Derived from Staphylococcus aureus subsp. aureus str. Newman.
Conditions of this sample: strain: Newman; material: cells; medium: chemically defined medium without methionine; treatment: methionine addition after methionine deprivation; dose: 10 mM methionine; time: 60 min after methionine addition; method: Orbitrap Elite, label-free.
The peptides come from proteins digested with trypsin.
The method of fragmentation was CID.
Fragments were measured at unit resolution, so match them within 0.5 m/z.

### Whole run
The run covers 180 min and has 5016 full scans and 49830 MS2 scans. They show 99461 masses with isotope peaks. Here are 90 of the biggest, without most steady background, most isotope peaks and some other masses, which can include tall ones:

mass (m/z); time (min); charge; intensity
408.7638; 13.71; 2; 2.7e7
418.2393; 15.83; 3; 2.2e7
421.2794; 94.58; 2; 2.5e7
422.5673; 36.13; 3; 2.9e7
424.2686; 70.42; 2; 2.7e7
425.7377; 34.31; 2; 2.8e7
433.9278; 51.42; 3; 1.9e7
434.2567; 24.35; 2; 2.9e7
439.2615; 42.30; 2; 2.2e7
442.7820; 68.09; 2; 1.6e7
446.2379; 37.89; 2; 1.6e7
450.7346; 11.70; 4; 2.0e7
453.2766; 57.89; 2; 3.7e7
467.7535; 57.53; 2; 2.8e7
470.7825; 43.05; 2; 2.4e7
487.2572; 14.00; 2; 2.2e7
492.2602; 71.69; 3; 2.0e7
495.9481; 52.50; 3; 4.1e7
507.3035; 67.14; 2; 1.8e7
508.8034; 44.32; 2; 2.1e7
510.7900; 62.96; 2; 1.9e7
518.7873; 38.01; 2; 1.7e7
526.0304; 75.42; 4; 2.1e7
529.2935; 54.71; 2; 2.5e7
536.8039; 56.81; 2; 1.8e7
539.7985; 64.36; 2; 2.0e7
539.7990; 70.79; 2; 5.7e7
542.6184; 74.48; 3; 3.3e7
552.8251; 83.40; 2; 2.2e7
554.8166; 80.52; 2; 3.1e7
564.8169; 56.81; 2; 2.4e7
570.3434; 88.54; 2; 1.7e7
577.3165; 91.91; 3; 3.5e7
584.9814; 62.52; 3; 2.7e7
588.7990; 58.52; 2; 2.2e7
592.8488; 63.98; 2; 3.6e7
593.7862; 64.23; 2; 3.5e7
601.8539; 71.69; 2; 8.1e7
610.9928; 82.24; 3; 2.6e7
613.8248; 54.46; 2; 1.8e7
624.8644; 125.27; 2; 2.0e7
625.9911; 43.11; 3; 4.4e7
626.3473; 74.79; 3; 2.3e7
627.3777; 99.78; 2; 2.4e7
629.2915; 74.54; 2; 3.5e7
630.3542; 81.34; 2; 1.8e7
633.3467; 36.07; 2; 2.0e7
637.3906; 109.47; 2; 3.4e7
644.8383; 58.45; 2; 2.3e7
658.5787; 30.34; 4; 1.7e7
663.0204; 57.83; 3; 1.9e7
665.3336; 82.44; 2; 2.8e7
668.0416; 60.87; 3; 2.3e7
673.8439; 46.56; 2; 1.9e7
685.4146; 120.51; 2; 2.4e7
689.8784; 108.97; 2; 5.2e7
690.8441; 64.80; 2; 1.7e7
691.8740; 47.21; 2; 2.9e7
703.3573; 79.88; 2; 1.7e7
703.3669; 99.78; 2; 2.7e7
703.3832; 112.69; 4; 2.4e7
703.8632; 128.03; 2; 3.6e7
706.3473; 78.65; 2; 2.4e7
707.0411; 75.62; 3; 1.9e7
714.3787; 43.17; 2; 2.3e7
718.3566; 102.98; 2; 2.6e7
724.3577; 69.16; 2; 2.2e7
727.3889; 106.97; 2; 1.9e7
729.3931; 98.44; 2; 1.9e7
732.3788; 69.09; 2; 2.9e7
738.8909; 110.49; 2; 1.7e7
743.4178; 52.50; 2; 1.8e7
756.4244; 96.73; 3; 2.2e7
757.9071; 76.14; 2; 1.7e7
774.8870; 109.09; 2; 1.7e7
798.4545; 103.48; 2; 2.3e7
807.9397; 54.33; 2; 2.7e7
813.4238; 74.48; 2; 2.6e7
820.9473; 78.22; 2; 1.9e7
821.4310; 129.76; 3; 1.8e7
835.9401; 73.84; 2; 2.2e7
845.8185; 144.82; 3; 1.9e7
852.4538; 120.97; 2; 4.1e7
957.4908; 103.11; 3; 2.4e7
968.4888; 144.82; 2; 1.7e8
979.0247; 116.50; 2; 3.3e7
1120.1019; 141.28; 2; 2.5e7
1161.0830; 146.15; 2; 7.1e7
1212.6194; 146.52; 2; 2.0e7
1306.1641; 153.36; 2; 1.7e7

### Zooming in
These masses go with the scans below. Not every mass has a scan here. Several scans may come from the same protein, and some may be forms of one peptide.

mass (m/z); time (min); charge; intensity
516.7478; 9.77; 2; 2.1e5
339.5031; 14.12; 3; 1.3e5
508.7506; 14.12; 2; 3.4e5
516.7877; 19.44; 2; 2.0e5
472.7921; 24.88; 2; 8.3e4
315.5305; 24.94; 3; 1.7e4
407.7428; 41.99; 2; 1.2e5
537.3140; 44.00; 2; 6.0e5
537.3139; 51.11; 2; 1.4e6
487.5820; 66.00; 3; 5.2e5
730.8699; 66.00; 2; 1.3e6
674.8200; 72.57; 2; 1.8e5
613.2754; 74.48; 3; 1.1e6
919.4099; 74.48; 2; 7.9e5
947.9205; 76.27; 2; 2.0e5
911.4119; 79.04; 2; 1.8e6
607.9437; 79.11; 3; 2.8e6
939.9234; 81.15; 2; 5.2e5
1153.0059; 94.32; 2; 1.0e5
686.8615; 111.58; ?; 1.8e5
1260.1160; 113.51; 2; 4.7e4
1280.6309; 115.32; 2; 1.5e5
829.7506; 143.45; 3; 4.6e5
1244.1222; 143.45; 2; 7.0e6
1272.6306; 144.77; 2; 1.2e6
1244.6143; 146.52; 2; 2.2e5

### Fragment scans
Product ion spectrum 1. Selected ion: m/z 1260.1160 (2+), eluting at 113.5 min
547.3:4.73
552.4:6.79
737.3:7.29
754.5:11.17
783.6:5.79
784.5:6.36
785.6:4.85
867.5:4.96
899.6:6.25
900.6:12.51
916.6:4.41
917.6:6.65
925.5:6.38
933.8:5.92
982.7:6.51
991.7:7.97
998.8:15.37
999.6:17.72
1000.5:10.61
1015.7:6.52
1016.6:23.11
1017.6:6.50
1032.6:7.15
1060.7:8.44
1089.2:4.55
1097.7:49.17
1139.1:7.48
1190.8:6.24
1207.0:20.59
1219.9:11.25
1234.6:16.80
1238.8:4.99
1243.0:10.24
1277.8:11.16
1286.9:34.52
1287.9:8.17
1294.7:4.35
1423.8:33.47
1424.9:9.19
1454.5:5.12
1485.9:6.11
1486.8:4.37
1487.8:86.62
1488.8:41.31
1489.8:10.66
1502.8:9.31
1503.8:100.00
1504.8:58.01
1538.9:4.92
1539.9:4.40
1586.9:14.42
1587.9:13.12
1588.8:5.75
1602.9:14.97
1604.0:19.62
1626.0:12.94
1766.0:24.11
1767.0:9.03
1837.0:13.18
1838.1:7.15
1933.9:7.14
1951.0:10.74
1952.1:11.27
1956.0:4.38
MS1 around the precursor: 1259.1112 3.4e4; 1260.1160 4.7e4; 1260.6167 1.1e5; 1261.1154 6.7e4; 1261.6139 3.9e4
Peak identities: y5 547.3; y10 1190.8; y11 +S 1277.8; y13 +P[Oxidation]L 1503.8; y14 +V 1602.9; y15 +Y 1766.0; y16 +A 1837.0; y17 +N 1951.0; y20²⁺ +QVV 1139.1; b8 754.5; b9 +Y 917.6; b10 +V 1016.6; y13-H2O 1485.9; y17-NH3 1933.9; b6-NH3 552.4; b8-NH3 737.3; b9-H2O 899.6; b9-NH3 900.6; b10-NH3 999.6; b18-NH3 1956.0; b10-NH3 13C 1000.5; b10 13C 1017.6; y13 13C 1504.8; y15 13C 1767.0; y16 13C 1838.1; y17 13C 1952.1
Rank 1: GNAQVVNAYVP[Oxidation]LSEM[Oxidation]FGYATSLR [0.40]; else anything else [0.60]
Protein: Elongation factor G (fusA, P68790), if the peptide is right

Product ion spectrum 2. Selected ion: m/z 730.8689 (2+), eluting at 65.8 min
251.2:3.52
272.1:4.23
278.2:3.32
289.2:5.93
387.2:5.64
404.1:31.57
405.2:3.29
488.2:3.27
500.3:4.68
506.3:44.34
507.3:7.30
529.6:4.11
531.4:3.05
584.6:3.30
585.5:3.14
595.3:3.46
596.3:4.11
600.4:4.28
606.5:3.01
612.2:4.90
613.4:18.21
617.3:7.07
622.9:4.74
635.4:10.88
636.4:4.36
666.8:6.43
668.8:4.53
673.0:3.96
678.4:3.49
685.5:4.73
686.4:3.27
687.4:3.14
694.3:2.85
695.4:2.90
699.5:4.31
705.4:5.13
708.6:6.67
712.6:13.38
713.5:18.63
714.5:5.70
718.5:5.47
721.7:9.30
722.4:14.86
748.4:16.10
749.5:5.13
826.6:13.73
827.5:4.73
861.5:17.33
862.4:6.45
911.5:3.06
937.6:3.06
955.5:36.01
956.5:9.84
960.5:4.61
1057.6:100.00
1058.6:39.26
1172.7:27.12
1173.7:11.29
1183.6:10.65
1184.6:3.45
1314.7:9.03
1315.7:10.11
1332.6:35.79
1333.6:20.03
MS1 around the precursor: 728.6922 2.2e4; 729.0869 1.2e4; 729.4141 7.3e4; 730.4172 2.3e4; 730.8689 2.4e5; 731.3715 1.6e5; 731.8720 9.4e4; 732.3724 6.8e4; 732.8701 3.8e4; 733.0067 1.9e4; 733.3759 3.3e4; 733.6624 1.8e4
Peak identities: y2 +MK 278.2; y4 +PM 506.3; y5 +E 635.4; y6 +L 748.4; y7 +I 861.5; y8 +V 960.5; y9 +P 1057.6; y10 +D 1172.7; y11 +C[Carbamidomethyl] 1332.6; b2 +KC[Carbamidomethyl] 289.2; b3 +D 404.1; b5 +PV 600.4; b6 +I 713.5; b7 +L 826.6; b8 +E 955.5; b10 +PM 1183.6; b11 +M 1314.7; y4-H2O 488.2; y5-H2O 617.3; y11-NH3 1315.7; b2-NH3 272.1; b3-NH3 387.2; b6-H2O 695.4; b8-H2O 937.6; precursor-H2O²⁺ 721.7; b3 13C 405.2; y4 13C 507.3; y5 13C 636.4; b6 13C 714.5; y6 13C 749.5; b7 13C 827.5; y7 13C 862.4; b8 13C 956.5; y9 13C 1058.6; y10 13C 1173.7; b10 13C 1184.6; y11 13C 1333.6
Rank 1: KC[Carbamidomethyl]DPVILEPMMK [0.99]
Protein: Elongation factor G (fusA, P68790)

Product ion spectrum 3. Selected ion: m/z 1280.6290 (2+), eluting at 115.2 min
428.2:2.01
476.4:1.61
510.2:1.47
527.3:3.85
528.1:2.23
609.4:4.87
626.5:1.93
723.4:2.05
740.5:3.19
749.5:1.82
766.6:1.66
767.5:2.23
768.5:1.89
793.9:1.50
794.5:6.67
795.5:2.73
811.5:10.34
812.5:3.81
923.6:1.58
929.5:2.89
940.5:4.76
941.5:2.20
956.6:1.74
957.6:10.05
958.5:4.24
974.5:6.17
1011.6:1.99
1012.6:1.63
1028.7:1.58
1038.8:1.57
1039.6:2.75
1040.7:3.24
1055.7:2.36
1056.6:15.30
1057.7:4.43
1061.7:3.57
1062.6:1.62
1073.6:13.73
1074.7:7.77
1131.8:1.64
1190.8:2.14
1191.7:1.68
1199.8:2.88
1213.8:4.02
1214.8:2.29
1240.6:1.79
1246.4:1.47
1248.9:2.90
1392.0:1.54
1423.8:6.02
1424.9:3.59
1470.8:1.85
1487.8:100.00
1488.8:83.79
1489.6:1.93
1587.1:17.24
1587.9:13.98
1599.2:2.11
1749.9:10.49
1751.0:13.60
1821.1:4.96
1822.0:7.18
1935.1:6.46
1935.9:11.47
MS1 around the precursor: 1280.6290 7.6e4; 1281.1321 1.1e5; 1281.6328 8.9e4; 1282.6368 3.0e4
Peak identities: y4 476.4; y7 +GYA 767.5; y9 +M[Oxidation]F 1061.7; y10 +E 1190.8; y13 +PLS 1487.8; y14 +V 1587.1; y15 +Y 1749.9; y16 +A 1821.1; y17 +N 1935.1; b4 428.2; b5 +V 527.3; b7 +VN 740.5; b8 +A 811.5; b9 +Y 974.5; b10 +V 1073.6; b6-NH3 609.4; b7-NH3 723.4; b8-NH3 794.5; b9-NH3 957.6; b10-H2O 1055.7; b10-NH3 1056.6; b8-NH3 13C 795.5; b8 13C 812.5; b9-NH3 13C 958.5; b10-NH3 13C 1057.7; y9 13C 1062.6; b10 13C 1074.7; y10 13C 1191.7; y13 13C 1488.8; y14 13C 1587.9; y15 13C 1751.0
Rank 1: [Carbamidomethyl]-GNAQVVNAYVPLSEM[Oxidation]FGYATSLR [0.35]; else anything else [0.65]
Protein: Elongation factor G (fusA, P68790), if the peptide is right

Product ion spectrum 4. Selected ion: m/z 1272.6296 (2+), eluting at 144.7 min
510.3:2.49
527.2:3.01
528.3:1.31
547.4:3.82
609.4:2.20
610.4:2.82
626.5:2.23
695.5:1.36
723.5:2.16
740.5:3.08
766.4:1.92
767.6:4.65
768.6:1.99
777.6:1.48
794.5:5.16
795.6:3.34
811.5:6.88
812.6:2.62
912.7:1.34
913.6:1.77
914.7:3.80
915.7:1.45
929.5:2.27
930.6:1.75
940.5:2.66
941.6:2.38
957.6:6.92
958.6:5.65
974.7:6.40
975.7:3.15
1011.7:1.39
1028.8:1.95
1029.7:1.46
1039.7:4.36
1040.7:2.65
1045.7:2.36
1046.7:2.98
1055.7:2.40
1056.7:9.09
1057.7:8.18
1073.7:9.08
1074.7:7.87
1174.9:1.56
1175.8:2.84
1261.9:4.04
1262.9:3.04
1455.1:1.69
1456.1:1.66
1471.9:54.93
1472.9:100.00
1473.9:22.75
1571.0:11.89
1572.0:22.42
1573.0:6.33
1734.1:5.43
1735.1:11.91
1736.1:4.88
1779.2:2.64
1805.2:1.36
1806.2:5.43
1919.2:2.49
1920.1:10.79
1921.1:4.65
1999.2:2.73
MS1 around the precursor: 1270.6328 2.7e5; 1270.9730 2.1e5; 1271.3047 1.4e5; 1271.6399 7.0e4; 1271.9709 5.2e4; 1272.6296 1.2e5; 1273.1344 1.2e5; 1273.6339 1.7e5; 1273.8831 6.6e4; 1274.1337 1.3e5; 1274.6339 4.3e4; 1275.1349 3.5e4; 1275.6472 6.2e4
Peak identities: y5 547.4; y7 +GY 767.6; y8 +F 914.7; y11 +SEM 1261.9; y13 +PL 1471.9; y14 +V 1571.0; y15 +Y 1734.1; y17 +NA 1919.2; b6 626.5; b7 +N 740.5; b8 +A 811.5; b9 +Y 974.7; b10 +V 1073.7; b5-NH3 510.3; b6-NH3 609.4; b7-NH3 723.5; b8-NH3 794.5; b9-NH3 957.6; b10-H2O 1055.7; b10-NH3 1056.7; y7 13C 768.6; b8-NH3 13C 795.6; b8 13C 812.6; y8 13C 915.7; b9 13C 975.7; b10 13C 1074.7; y11 13C 1262.9
Rank 1: [Carbamidomethyl]-GNAQVVNAYVPLSEMFGYATSLR [0.50]; else anything else [0.50]
Protein: Elongation factor G (fusA, P68790), if the peptide is right

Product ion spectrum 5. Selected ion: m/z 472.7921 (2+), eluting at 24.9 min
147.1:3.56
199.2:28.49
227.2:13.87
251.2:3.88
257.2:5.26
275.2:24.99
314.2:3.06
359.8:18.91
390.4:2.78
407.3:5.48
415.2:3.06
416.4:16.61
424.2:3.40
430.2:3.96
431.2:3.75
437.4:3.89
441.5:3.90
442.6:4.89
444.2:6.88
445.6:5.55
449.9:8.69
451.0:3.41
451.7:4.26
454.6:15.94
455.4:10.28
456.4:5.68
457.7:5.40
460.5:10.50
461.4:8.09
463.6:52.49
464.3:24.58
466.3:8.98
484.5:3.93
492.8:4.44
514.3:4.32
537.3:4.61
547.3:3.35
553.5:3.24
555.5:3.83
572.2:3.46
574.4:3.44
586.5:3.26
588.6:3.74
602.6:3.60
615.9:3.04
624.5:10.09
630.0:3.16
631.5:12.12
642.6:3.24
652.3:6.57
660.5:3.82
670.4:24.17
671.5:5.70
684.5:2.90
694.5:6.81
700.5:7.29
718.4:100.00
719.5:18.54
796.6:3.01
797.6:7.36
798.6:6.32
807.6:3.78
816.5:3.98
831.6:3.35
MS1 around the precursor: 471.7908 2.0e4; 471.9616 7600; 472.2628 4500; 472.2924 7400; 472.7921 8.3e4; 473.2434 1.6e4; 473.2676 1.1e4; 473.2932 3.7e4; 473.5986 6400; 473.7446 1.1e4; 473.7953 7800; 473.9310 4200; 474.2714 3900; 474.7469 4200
Peak identities: y1 +K 147.1; y2 +K 275.2; y3 +D 390.4; y5 +LA 574.4; y6 +G 631.5; y7 +S 718.4; y7²⁺ 359.8; y8 +L 831.6; y8²⁺ 416.4; b2 +LL 227.2; b3 +S 314.2; b5 +GL 484.5; b6 +A 555.5; b7 +D 670.4; y2-H2O 257.2; y4-NH3 444.2; y7-H2O 700.5; b5-H2O 466.3; b6-H2O 537.3; b7-H2O 652.3; a2 199.2; precursor-H2O²⁺ 463.6; b7 13C 671.5; y7 13C 719.5
Rank 1: LLSGLADKK [0.99]
Protein: Uncharacterized protein (NWMN_1499, A0A0H3K8U2)

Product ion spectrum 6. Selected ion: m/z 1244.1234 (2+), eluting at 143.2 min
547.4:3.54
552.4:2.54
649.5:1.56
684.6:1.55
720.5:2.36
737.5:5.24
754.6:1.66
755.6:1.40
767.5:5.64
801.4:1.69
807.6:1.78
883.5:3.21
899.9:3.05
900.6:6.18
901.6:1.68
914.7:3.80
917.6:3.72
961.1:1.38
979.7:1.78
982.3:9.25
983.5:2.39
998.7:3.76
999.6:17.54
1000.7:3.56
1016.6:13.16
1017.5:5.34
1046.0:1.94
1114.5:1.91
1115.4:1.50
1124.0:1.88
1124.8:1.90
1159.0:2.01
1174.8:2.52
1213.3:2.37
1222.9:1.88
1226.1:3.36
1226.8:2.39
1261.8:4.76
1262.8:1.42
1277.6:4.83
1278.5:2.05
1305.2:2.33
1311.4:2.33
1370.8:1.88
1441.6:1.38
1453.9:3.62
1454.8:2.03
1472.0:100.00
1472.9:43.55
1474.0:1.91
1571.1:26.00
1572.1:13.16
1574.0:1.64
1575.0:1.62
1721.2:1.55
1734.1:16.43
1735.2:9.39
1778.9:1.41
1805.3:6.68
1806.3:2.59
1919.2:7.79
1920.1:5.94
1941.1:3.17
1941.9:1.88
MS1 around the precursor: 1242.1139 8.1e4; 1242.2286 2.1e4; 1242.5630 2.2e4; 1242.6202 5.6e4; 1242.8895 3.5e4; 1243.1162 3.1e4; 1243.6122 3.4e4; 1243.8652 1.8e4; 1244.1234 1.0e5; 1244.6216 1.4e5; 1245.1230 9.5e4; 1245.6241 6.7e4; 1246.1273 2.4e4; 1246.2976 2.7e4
Peak identities: y5 547.4; y7 +GY 767.5; y8 +F 914.7; y10 +EM 1174.8; y11 +S 1261.8; y13 +PL 1472.0; y14 +V 1571.1; y15 +Y 1734.1; y16 +A 1805.3; y17 +N 1919.2; y21²⁺ 1159.0; b9 917.6; b10 +V 1016.6; b12 +PL 1226.8; b15 +SEM 1574.0; b18 +FGY 1941.1; y13-H2O 1453.9; b6-NH3 552.4; b8-NH3 737.5; b9-NH3 900.6; b10-H2O 998.7; b10-NH3 999.6; b9-NH3 13C 901.6; b10-NH3 13C 1000.7; b10 13C 1017.5; y11 13C 1262.8; y13 13C 1472.9; y14 13C 1572.1; b15 13C 1575.0; y15 13C 1735.2; y16 13C 1806.3; y17 13C 1920.1; b18 13C 1941.9
Rank 1: GNAQVVNAYVPLSEMFGYATSLR [0.99]
Protein: Elongation factor G (fusA, P68790)

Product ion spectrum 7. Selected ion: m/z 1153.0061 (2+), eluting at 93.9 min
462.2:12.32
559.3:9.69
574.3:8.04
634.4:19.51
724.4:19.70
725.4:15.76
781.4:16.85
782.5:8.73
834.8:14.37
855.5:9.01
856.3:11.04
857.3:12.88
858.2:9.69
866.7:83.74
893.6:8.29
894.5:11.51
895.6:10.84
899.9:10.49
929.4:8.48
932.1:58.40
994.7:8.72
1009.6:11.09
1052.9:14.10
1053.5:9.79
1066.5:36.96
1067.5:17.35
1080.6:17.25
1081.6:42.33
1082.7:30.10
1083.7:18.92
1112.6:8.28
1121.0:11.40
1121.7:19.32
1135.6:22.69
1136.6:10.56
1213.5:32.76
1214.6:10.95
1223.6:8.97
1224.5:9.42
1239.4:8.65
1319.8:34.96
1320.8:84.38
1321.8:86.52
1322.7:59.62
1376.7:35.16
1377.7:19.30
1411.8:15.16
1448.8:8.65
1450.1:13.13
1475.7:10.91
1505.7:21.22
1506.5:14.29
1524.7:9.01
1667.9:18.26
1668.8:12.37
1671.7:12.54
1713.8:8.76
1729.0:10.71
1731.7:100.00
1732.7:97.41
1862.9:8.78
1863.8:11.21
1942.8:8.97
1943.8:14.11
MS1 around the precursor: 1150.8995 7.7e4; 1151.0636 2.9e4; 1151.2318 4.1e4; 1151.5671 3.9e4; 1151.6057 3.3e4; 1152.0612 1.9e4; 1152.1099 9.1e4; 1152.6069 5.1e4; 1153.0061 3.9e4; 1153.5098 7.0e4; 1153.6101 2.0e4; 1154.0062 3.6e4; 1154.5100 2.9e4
Peak identities: y4 462.2; y6 +GD 634.4; y7 +M[Oxidation] 781.4; y8 +I 894.5; y9 +D 1009.6; y10 +G 1066.5; y11 +M[Oxidation] 1213.5; y12 +Y 1376.7; y13 +E 1505.7; y15 +PE 1731.7; y15²⁺ 866.7; y16 +M 1862.9; y16²⁺ 932.1; y18²⁺ +IE 1052.9; b5 574.3; b8 +PEE 929.4; b10 +YM[Oxidation] 1239.4; b13 +GDI 1524.7; b14 +M[Oxidation] 1671.7; b17 +GDV 1942.8; y5-H2O 559.3; y15-H2O 1713.8; y10 13C 1067.5; y11 13C 1214.6; y12 13C 1377.7; y13 13C 1506.5; y15 13C 1732.7; y16 13C 1863.8
Rank 1: VTIEMPEEYM[Oxidation]GDIM[Oxidation]GDVTSR [0.99]
Protein: Elongation factor G (fusA, P68790)

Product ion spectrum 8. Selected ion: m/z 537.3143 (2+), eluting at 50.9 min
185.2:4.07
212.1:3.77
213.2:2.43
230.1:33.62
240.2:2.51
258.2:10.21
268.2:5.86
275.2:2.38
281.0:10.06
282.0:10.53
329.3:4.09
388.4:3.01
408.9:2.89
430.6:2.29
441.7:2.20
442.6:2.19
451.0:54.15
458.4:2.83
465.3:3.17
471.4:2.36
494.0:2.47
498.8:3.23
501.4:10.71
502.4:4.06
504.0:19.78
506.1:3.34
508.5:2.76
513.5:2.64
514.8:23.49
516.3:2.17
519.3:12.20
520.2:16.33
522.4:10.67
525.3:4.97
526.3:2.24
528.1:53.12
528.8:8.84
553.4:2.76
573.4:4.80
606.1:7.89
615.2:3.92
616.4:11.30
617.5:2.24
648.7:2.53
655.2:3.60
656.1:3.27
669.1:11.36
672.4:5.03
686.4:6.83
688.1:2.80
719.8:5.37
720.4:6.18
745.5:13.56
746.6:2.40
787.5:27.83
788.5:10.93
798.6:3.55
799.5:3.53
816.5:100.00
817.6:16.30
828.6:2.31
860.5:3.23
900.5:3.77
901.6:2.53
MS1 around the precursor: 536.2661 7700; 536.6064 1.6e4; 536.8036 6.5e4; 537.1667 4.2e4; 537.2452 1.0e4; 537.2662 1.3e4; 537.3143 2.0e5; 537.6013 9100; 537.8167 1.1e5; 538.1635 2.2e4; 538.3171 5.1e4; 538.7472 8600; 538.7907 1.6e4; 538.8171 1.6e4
Peak identities: y2 +KK 275.2; y3 +I 388.4; y4 +I 501.4; y5 +D 616.4; y6 +E 745.5; y7 +A 816.5; y8²⁺ +I 465.3; b2 +[Carbamidomethyl]-SI 258.2; b3 +A 329.3; b4 +E 458.4; b5 +D 573.4; b6 +I 686.4; y7-H2O 798.6; b2-H2O 240.2; a2 230.1; precursor-H2O²⁺ 528.1; y4 13C 502.4; y5 13C 617.5; y6 13C 746.6; y7 13C 817.6
Rank 1: [Carbamidomethyl]-SIAEDIIKK [0.65]; else anything else [0.35]
Protein: Elongation factor G (fusA, P68790), if the peptide is right

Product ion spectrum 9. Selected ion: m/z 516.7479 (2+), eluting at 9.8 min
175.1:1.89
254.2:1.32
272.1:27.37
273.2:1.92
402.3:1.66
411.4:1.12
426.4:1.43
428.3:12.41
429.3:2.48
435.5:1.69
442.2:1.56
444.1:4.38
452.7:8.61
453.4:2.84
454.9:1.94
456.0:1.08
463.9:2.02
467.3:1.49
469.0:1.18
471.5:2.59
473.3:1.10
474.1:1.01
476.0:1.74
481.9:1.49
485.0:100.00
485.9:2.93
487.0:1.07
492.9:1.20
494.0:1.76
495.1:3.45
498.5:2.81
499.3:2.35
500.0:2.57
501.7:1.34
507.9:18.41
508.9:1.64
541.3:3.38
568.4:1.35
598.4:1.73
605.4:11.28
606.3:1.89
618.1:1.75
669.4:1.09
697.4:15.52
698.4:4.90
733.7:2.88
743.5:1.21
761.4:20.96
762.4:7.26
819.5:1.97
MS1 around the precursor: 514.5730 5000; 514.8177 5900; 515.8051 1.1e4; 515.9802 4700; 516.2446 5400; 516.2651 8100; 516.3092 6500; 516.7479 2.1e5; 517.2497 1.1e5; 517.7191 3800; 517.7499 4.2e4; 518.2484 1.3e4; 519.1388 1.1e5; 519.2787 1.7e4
Peak identities: y2 +PR 272.1; y5 +GM[Oxidation]E 605.4; b4 428.3; b5 +G 485.0; b7 +M[Oxidation]E 761.4; precursor-H2O²⁺ 507.9; b4 13C 429.3; b5 13C 485.9; y5 13C 606.3; b7 13C 762.4
Rank 1: GRVDGM[Oxidation]EPR [0.98]
Protein: Elongation factor G (fusA, P68790)

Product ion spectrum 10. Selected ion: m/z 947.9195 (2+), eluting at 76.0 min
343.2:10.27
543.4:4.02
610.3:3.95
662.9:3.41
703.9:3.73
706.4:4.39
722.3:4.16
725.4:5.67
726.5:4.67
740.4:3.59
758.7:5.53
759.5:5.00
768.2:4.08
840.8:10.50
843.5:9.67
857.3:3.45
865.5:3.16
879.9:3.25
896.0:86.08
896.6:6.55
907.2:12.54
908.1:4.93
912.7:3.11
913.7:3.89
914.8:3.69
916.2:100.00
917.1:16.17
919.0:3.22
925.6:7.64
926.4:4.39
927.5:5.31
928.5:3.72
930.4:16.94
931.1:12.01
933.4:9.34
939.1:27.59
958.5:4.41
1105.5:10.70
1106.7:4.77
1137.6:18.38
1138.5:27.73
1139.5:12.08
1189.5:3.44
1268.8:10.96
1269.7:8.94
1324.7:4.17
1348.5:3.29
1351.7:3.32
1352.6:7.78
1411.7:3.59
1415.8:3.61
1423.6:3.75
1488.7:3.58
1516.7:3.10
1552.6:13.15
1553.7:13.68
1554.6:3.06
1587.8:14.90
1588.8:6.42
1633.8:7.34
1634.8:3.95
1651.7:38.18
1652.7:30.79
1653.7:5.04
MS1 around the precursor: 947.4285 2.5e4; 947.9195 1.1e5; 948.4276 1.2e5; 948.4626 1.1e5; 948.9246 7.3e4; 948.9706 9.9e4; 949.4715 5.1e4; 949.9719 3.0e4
Peak identities: y3 +VPK 343.2; y5 +AE 543.4; y6 +Y 706.4; y7 +H 843.5; y8 +D 958.5; y9 +F 1105.5; y10 +Y 1268.8; y11 +M[Oxidation] 1415.8; y12 +T 1516.7; y13²⁺ +Y 840.8; b9 1189.5; b10 +Y 1352.6; b11 +A 1423.6; b12 +E 1552.6; b13 +V 1651.7; b5-NH3 610.3; b13-H2O 1633.8; precursor-H2O²⁺ 939.1; y9 13C 1106.7; y10 13C 1269.7; b12 13C 1553.7; b13-H2O 13C 1634.8; b13 13C 1652.7
Rank 1: [Carbamidomethyl]-GTYTM[Oxidation]YFDHYAEVPK [0.70]; else anything else [0.30]
Protein: Elongation factor G (fusA, P68790), if the peptide is right

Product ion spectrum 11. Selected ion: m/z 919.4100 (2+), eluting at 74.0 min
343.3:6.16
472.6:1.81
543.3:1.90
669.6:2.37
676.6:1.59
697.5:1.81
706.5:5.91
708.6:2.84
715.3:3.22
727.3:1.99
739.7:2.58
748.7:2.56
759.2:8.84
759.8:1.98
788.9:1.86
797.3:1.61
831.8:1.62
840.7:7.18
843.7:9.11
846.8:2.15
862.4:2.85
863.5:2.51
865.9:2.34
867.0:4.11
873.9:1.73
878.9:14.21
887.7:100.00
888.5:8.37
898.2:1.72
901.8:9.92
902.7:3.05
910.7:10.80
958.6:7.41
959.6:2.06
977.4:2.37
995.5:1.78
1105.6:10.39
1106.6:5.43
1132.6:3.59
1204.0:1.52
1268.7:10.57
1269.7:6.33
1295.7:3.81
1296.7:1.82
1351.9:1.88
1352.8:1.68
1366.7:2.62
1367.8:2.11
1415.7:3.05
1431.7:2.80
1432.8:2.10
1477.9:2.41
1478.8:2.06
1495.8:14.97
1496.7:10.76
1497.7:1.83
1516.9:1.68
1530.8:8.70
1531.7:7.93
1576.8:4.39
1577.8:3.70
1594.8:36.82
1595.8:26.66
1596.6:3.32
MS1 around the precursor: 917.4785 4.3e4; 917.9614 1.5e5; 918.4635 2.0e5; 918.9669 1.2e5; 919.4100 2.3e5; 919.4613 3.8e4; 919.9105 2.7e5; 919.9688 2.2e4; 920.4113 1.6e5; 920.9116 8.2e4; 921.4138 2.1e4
Peak identities: y3 +VPK 343.3; y6 +YAE 706.5; y7 +H 843.7; y8 +D 958.6; y9 +F 1105.6; y10 +Y 1268.7; y11 +M[Oxidation] 1415.7; y11²⁺ 708.6; y12²⁺ +T 759.2; y13²⁺ +Y 840.7; b8 995.5; b9 +H 1132.6; b10 +Y 1295.7; b11 +A 1366.7; b12 +E 1495.8; b13 +V 1594.8; b6-H2O 715.3; b7-H2O 862.4; b8-H2O 977.4; b13-H2O 1576.8; precursor-H2O²⁺ 910.7; y8 13C 959.6; y9 13C 1106.6; y10 13C 1269.7; b10 13C 1296.7; b11 13C 1367.8; b12 13C 1496.7; b13 13C 1595.8
Rank 1: GTYTM[Oxidation]YFDHYAEVPK [0.99]
Protein: Elongation factor G (fusA, P68790)

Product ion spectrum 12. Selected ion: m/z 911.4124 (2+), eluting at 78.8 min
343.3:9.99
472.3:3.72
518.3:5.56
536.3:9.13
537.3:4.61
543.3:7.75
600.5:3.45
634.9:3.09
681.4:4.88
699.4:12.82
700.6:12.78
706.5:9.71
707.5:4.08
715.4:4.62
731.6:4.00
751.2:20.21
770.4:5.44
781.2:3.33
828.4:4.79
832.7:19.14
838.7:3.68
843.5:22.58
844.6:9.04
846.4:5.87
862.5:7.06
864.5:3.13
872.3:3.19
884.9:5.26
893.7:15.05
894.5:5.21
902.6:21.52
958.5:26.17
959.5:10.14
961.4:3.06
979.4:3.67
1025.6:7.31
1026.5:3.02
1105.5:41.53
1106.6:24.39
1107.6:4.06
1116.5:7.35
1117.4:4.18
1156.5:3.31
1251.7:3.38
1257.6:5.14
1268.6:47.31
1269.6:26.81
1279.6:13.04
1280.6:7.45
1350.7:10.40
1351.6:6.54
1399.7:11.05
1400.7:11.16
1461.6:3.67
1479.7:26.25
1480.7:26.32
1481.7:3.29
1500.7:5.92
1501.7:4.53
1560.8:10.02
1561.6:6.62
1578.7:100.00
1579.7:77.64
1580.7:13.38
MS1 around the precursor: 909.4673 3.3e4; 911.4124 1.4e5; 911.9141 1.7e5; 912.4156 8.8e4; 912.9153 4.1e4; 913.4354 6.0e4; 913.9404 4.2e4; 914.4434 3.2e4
Against scan 11, this peptide measures about 16.00 Da lighter. Shared peaks include that scan's y3, y6, y7, y8, y9 and y10. Moved by the same mass: scan 11's b8 to 979.4, b9 to 1116.5, b10 to 1279.6, b11 to 1350.7, b12 to 1479.7.
Peak identities: y3 +VPK 343.3; y4 +E 472.3; y5 +A 543.3; y6 +Y 706.5; y7 +H 843.5; y8 +D 958.5; y9 +F 1105.5; y10 +Y 1268.6; y10²⁺ 634.9; y11 +M 1399.7; y12 +T 1500.7; y12²⁺ 751.2; y13²⁺ +Y 832.7; b7 864.5; b8 +D 979.4; b9 +H 1116.5; b10 +Y 1279.6; b11 +A 1350.7; b12 +E 1479.7; b13 +V 1578.7; y10-NH3 1251.7; b5-H2O 536.3; b6-H2O 699.4; b7-H2O 846.4; b8-H2O 961.4; b12-H2O 1461.6; b13-H2O 1560.8; precursor-H2O²⁺ 902.6; y6 13C 707.5; y7 13C 844.6; y8 13C 959.5; y9 13C 1106.6; b9 13C 1117.4; y10 13C 1269.6; b10 13C 1280.6; b11 13C 1351.6; y11 13C 1400.7; b12 13C 1480.7; y12 13C 1501.7; b13-H2O 13C 1561.6; b13 13C 1579.7
Rank 1: GTYTMYFDHYAEVPK [0.99]
Protein: Elongation factor G (fusA, P68790)

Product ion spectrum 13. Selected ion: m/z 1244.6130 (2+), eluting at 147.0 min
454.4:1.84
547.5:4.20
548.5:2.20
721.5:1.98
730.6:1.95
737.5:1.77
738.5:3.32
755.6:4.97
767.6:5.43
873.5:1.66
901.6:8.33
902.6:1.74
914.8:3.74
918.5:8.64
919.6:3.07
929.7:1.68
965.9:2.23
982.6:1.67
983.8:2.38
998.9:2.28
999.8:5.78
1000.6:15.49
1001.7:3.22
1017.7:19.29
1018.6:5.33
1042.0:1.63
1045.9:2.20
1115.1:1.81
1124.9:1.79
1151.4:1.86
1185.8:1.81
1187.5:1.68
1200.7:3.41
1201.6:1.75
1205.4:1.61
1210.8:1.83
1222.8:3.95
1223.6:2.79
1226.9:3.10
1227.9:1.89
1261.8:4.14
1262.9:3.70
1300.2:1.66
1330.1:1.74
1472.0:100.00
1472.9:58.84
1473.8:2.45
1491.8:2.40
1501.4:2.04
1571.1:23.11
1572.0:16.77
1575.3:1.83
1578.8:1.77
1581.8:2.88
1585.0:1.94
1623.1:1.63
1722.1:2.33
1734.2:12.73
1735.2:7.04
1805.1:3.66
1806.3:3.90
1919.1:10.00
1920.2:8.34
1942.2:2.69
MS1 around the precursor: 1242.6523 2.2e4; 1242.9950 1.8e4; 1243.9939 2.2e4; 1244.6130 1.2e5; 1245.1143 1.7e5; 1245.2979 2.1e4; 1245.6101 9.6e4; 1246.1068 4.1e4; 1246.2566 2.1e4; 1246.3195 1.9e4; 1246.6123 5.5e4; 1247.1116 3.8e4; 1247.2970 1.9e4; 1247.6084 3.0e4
Relative to scan 6, the neutral mass is about 0.98 Da heavier. The peaks in common include scan 6's y7, y8, y11, y13, y14, y15, y16 and y17.
Peak identities: y5 547.5; y7 +GY 767.6; y8 +F 914.8; y9 +M 1045.9; y11 +SE 1261.8; y13 +PL 1472.0; y14 +V 1571.1; y15 +Y 1734.2; y16 +A 1805.1; y17 +N 1919.1; b8 755.6; b9 +Y 918.5; b10 +V 1017.7; b16 1722.1; b18 +GY 1942.2; b5-NH3 454.4; b8-NH3 738.5; b9-NH3 901.6; b10-H2O 999.8; b10-NH3 1000.6; b12-NH3 1210.8; b9-NH3 13C 902.6; b9 13C 919.6; b10-NH3 13C 1001.7; b10 13C 1018.6; y11 13C 1262.9; y13 13C 1472.9; y14 13C 1572.0; y15 13C 1735.2; y17 13C 1920.2
Rank 1: GN[Deamidated]AQVVNAYVPLSEMFGYATSLR [0.55]; else GNAQ[Deamidated]VVNAYVPLSEMFGYATSLR [0.25]; else GNAQVVN[Deamidated]AYVPLSEMFGYATSLR [0.05]; else anything else [0.15]
The doubt is over which residue is modified.
Protein: Elongation factor G (fusA, P68790)

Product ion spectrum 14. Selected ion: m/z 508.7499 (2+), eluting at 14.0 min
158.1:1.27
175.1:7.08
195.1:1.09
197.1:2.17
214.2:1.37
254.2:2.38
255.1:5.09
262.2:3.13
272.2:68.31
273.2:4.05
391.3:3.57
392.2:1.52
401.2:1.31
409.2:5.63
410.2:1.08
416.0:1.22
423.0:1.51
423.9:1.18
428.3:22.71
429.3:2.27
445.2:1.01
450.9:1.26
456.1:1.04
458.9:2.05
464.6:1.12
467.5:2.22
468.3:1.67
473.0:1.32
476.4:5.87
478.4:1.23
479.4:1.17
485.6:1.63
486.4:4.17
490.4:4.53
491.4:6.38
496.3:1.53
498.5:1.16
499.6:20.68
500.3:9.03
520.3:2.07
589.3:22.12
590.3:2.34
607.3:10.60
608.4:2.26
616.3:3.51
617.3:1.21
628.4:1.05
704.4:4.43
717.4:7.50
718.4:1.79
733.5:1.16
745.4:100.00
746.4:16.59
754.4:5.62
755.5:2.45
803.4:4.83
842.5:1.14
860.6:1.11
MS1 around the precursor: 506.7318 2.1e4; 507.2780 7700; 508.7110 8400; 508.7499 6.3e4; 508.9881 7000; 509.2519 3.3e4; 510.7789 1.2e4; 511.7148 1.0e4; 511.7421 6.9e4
Against scan 9, this peptide measures about 16.00 Da lighter. Shared peaks include that scan's b4 and y2. Shifted by that mass: scan 9's b7 to 745.4, y5 to 589.3.
Peak identities: y1 +R 175.1; y2 +P 272.2; y5 +GME 589.3; y6 +D 704.4; y7 +V 803.4; b4 428.3; b6 +GM 616.3; b7 +E 745.4; y2-H2O 254.2; y2-NH3 255.1; b2-NH3 197.1; a7 717.4; precursor-H2O²⁺ 499.6; b4 13C 429.3; y5 13C 590.3; b6 13C 617.3; b7 13C 746.4
Rank 1: GRVDGMEPR [0.99]
Protein: Elongation factor G (fusA, P68790)

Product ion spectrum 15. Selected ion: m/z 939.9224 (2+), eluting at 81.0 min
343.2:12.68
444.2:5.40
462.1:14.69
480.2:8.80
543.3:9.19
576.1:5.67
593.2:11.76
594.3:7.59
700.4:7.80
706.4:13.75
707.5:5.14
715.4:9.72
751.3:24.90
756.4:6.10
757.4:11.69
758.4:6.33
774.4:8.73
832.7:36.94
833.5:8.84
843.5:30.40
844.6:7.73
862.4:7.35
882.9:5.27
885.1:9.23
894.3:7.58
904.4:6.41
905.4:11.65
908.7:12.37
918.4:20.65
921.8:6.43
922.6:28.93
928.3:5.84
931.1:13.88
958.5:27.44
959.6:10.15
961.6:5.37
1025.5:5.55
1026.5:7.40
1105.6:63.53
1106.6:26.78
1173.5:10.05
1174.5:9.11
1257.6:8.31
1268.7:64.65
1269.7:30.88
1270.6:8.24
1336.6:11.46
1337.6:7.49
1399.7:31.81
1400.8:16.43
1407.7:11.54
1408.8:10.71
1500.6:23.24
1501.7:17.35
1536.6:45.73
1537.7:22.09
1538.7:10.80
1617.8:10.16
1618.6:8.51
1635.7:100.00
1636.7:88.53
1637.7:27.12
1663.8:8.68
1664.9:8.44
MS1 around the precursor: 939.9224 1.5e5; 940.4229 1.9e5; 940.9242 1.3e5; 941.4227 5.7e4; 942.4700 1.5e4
Against scan 12, the neutral mass is about 57.02 Da heavier. Shared peaks include that scan's y6, y7, y8, y9, y10, y11, y12 and y13²⁺. Moved by the same mass: scan 12's b9 to 1173.5, b10 to 1336.6, b11 to 1407.7, b12 to 1536.6, b13 to 1635.7.
Peak identities: y3 +VPK 343.2; y5 +AE 543.3; y6 +Y 706.4; y7 +H 843.5; y8 +D 958.5; y9 +F 1105.6; y10 +Y 1268.7; y11 +M 1399.7; y11²⁺ 700.4; y12 +T 1500.6; y13 +Y 1663.8; y13²⁺ 832.7; y14²⁺ +T 882.9; b4 480.2; b6 +MY 774.4; b9 +FDH 1173.5; b10 +Y 1336.6; b11 +A 1407.7; b12 +E 1536.6; b13 +V 1635.7; b4-H2O 462.1; b5-H2O 593.2; b6-H2O 756.4; b7-NH3 904.4; b13-H2O 1617.8; precursor-H2O²⁺ 931.1; y6 13C 707.5; y7 13C 844.6; y8 13C 959.6; y9 13C 1106.6; b9 13C 1174.5; y10 13C 1269.7; b10 13C 1337.6; y11 13C 1400.8; b11 13C 1408.8; y12 13C 1501.7; b12 13C 1537.7; b13-H2O 13C 1618.6; b13 13C 1636.7; y13 13C 1664.9
Rank 1: [Carbamidomethyl]-GTYTMYFDHYAEVPK [0.80]; else anything else [0.20]
Protein: Elongation factor G (fusA, P68790), if the peptide is right

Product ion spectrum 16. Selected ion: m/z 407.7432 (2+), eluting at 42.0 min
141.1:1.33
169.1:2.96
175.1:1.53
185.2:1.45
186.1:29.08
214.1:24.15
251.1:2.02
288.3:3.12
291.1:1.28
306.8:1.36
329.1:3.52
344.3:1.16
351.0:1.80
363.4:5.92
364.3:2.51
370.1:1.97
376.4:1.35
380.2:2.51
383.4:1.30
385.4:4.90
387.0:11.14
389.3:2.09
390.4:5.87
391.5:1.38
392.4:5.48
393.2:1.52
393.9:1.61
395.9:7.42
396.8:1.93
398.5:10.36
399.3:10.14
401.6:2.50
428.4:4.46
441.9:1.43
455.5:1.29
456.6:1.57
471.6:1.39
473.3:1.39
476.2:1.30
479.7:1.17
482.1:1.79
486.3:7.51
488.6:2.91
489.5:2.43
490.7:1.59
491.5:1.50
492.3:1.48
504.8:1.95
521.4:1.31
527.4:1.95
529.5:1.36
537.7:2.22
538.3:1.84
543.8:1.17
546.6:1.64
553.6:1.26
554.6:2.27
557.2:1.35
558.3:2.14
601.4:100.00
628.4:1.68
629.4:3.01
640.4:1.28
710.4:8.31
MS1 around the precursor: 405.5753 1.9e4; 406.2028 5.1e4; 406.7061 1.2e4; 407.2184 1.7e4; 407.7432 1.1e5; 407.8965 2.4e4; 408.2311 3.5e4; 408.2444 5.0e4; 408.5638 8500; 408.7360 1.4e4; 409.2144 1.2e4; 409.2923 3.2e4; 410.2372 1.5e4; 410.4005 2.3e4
Peak identities: y2 +LR 288.3; y4 +VV 486.3; y5 +D 601.4; b2 +NV 214.1; b3 +D 329.1; a2 186.1; precursor-H2O²⁺ 398.5
Rank 1: NVDVVLR [0.99]
Protein: Uncharacterized protein (NWMN_1499, A0A0H3K8U2)

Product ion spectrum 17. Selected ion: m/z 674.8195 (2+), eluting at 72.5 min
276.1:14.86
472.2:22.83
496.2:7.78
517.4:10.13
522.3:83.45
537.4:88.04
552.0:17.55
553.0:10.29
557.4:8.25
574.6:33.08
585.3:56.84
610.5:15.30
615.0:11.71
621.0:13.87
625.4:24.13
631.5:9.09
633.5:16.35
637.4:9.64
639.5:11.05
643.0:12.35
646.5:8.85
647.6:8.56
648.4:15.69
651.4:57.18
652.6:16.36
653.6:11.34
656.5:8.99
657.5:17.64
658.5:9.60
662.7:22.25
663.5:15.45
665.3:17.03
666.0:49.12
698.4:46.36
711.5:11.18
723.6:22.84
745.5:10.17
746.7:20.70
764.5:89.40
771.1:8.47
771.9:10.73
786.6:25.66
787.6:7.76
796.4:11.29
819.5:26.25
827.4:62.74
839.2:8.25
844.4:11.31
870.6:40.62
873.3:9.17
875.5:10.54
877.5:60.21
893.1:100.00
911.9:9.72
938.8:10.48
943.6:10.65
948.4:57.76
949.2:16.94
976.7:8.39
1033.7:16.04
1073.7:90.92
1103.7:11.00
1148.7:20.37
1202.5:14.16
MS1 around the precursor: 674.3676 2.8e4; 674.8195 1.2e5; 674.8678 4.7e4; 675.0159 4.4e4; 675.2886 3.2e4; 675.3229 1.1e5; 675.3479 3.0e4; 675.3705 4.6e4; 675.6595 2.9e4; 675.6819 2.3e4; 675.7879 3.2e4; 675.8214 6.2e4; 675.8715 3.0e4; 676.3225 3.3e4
Peak identities: y4 522.3; y5 +E 651.4; y6 +L 764.5; y7 +I 877.5; y8 +V 976.7; y9 +P 1073.7; y9²⁺ 537.4; b2 +C[Carbamidomethyl]D 276.1; b4 +PV 472.2; b5 +I 585.3; b6 +L 698.4; b7 +E 827.4; b10 +PM[Oxidation]M 1202.5; precursor-H2O²⁺ 666.0; y5 13C 652.6
Rank 1: C[Carbamidomethyl]DPVILEPM[Oxidation]MK [0.50]; else C[Carbamidomethyl]DPVILEPMM[Oxidation]K [0.45]
The doubt is over which residue is modified.
Protein: Elongation factor G (fusA, P68790)

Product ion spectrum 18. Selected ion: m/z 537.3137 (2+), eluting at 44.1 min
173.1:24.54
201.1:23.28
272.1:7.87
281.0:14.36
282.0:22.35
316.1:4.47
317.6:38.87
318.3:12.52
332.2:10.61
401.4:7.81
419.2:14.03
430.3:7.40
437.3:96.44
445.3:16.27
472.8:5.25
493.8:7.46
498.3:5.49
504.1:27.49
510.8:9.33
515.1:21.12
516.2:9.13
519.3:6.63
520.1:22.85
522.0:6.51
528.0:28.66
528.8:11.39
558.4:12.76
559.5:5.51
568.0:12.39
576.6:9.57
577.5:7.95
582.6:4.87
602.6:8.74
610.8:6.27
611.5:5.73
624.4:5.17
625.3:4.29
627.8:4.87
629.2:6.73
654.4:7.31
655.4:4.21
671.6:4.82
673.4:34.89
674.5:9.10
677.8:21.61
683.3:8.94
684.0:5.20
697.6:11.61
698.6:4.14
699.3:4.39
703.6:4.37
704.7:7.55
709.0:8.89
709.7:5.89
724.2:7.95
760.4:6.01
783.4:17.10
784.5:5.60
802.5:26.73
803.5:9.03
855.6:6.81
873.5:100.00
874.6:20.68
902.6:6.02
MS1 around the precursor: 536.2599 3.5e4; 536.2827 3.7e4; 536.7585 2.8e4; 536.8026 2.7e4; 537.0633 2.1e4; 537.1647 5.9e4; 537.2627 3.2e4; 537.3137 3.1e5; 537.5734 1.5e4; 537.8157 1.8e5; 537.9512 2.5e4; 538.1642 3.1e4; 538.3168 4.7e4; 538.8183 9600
Peak identities: y2 +K[Carbamidomethyl]K 332.2; y3 +I 445.3; y4 +I 558.4; y5 +D 673.4; y6 +E 802.5; y7 +A 873.5; y7²⁺ 437.3; y8²⁺ +I 493.8; b2 +SI 201.1; b3 +A 272.1; b5 +ED 516.2; b6 +I 629.2; y7-H2O 855.6; b5-H2O 498.3; a2 173.1; y4 13C 559.5; y5 13C 674.5; y6 13C 803.5; y7 13C 874.6
Rank 1: SIAEDIIK[Carbamidomethyl]K [0.70]; else anything else [0.30]
Protein: Elongation factor G (fusA, P68790), if the peptide is right

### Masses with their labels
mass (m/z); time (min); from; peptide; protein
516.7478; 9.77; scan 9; GRVDGM[Oxidation]EPR; fusA
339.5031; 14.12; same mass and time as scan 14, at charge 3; GRVDGMEPR; fusA
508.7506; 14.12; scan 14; GRVDGMEPR; fusA
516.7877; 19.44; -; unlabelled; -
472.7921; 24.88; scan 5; LLSGLADKK; Uncharacterized protein (A0A0H3K8U2)
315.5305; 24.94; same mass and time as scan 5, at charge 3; LLSGLADKK; Uncharacterized protein (A0A0H3K8U2)
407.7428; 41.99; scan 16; NVDVVLR; Uncharacterized protein (A0A0H3K8U2)
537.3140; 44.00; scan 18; SIAEDIIK[Carbamidomethyl]K (uncertain); fusA, if the peptide is right
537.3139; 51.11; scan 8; [Carbamidomethyl]-SIAEDIIKK (uncertain); fusA, if the peptide is right
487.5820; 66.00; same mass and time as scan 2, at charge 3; KC[Carbamidomethyl]DPVILEPMMK; fusA
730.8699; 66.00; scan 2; KC[Carbamidomethyl]DPVILEPMMK; fusA
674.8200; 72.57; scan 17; C[Carbamidomethyl]DPVILEPM[Oxidation]MK (site uncertain); fusA
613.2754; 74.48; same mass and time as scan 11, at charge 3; GTYTM[Oxidation]YFDHYAEVPK; fusA
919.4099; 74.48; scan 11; GTYTM[Oxidation]YFDHYAEVPK; fusA
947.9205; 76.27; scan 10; [Carbamidomethyl]-GTYTM[Oxidation]YFDHYAEVPK (uncertain); fusA, if the peptide is right
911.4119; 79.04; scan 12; GTYTMYFDHYAEVPK; fusA
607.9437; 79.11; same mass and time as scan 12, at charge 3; GTYTMYFDHYAEVPK; fusA
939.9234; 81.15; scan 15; [Carbamidomethyl]-GTYTMYFDHYAEVPK (uncertain); fusA, if the peptide is right
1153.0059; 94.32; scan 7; VTIEMPEEYM[Oxidation]GDIM[Oxidation]GDVTSR; fusA
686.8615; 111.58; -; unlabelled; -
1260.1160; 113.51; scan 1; GNAQVVNAYVP[Oxidation]LSEM[Oxidation]FGYATSLR (only a guess); fusA, if the peptide is right
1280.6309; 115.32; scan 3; [Carbamidomethyl]-GNAQVVNAYVPLSEM[Oxidation]FGYATSLR (only a guess); fusA, if the peptide is right
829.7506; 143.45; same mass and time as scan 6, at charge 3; GNAQVVNAYVPLSEMFGYATSLR; fusA
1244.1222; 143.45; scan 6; GNAQVVNAYVPLSEMFGYATSLR; fusA
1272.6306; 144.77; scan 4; [Carbamidomethyl]-GNAQVVNAYVPLSEMFGYATSLR (only a guess); fusA, if the peptide is right
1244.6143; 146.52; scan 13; GN[Deamidated]AQVVNAYVPLSEMFGYATSLR (site uncertain); fusA

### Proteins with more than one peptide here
- Scans 2, 6, 7, 9, 11, 12, 13, 14 and 17: 6 peptides of Elongation factor G (fusA, P68790). These scans cover residues 595-626, 628-659 and 666-680 of its 693 residues. Scans 1, 3, 4, 8, 10, 15 and 18 may belong here too.
- Scans 5 and 16: 2 peptides of Uncharacterized protein (NWMN_1499, A0A0H3K8U2). These scans cover residues 62-70 and 356-362 of its 366 residues.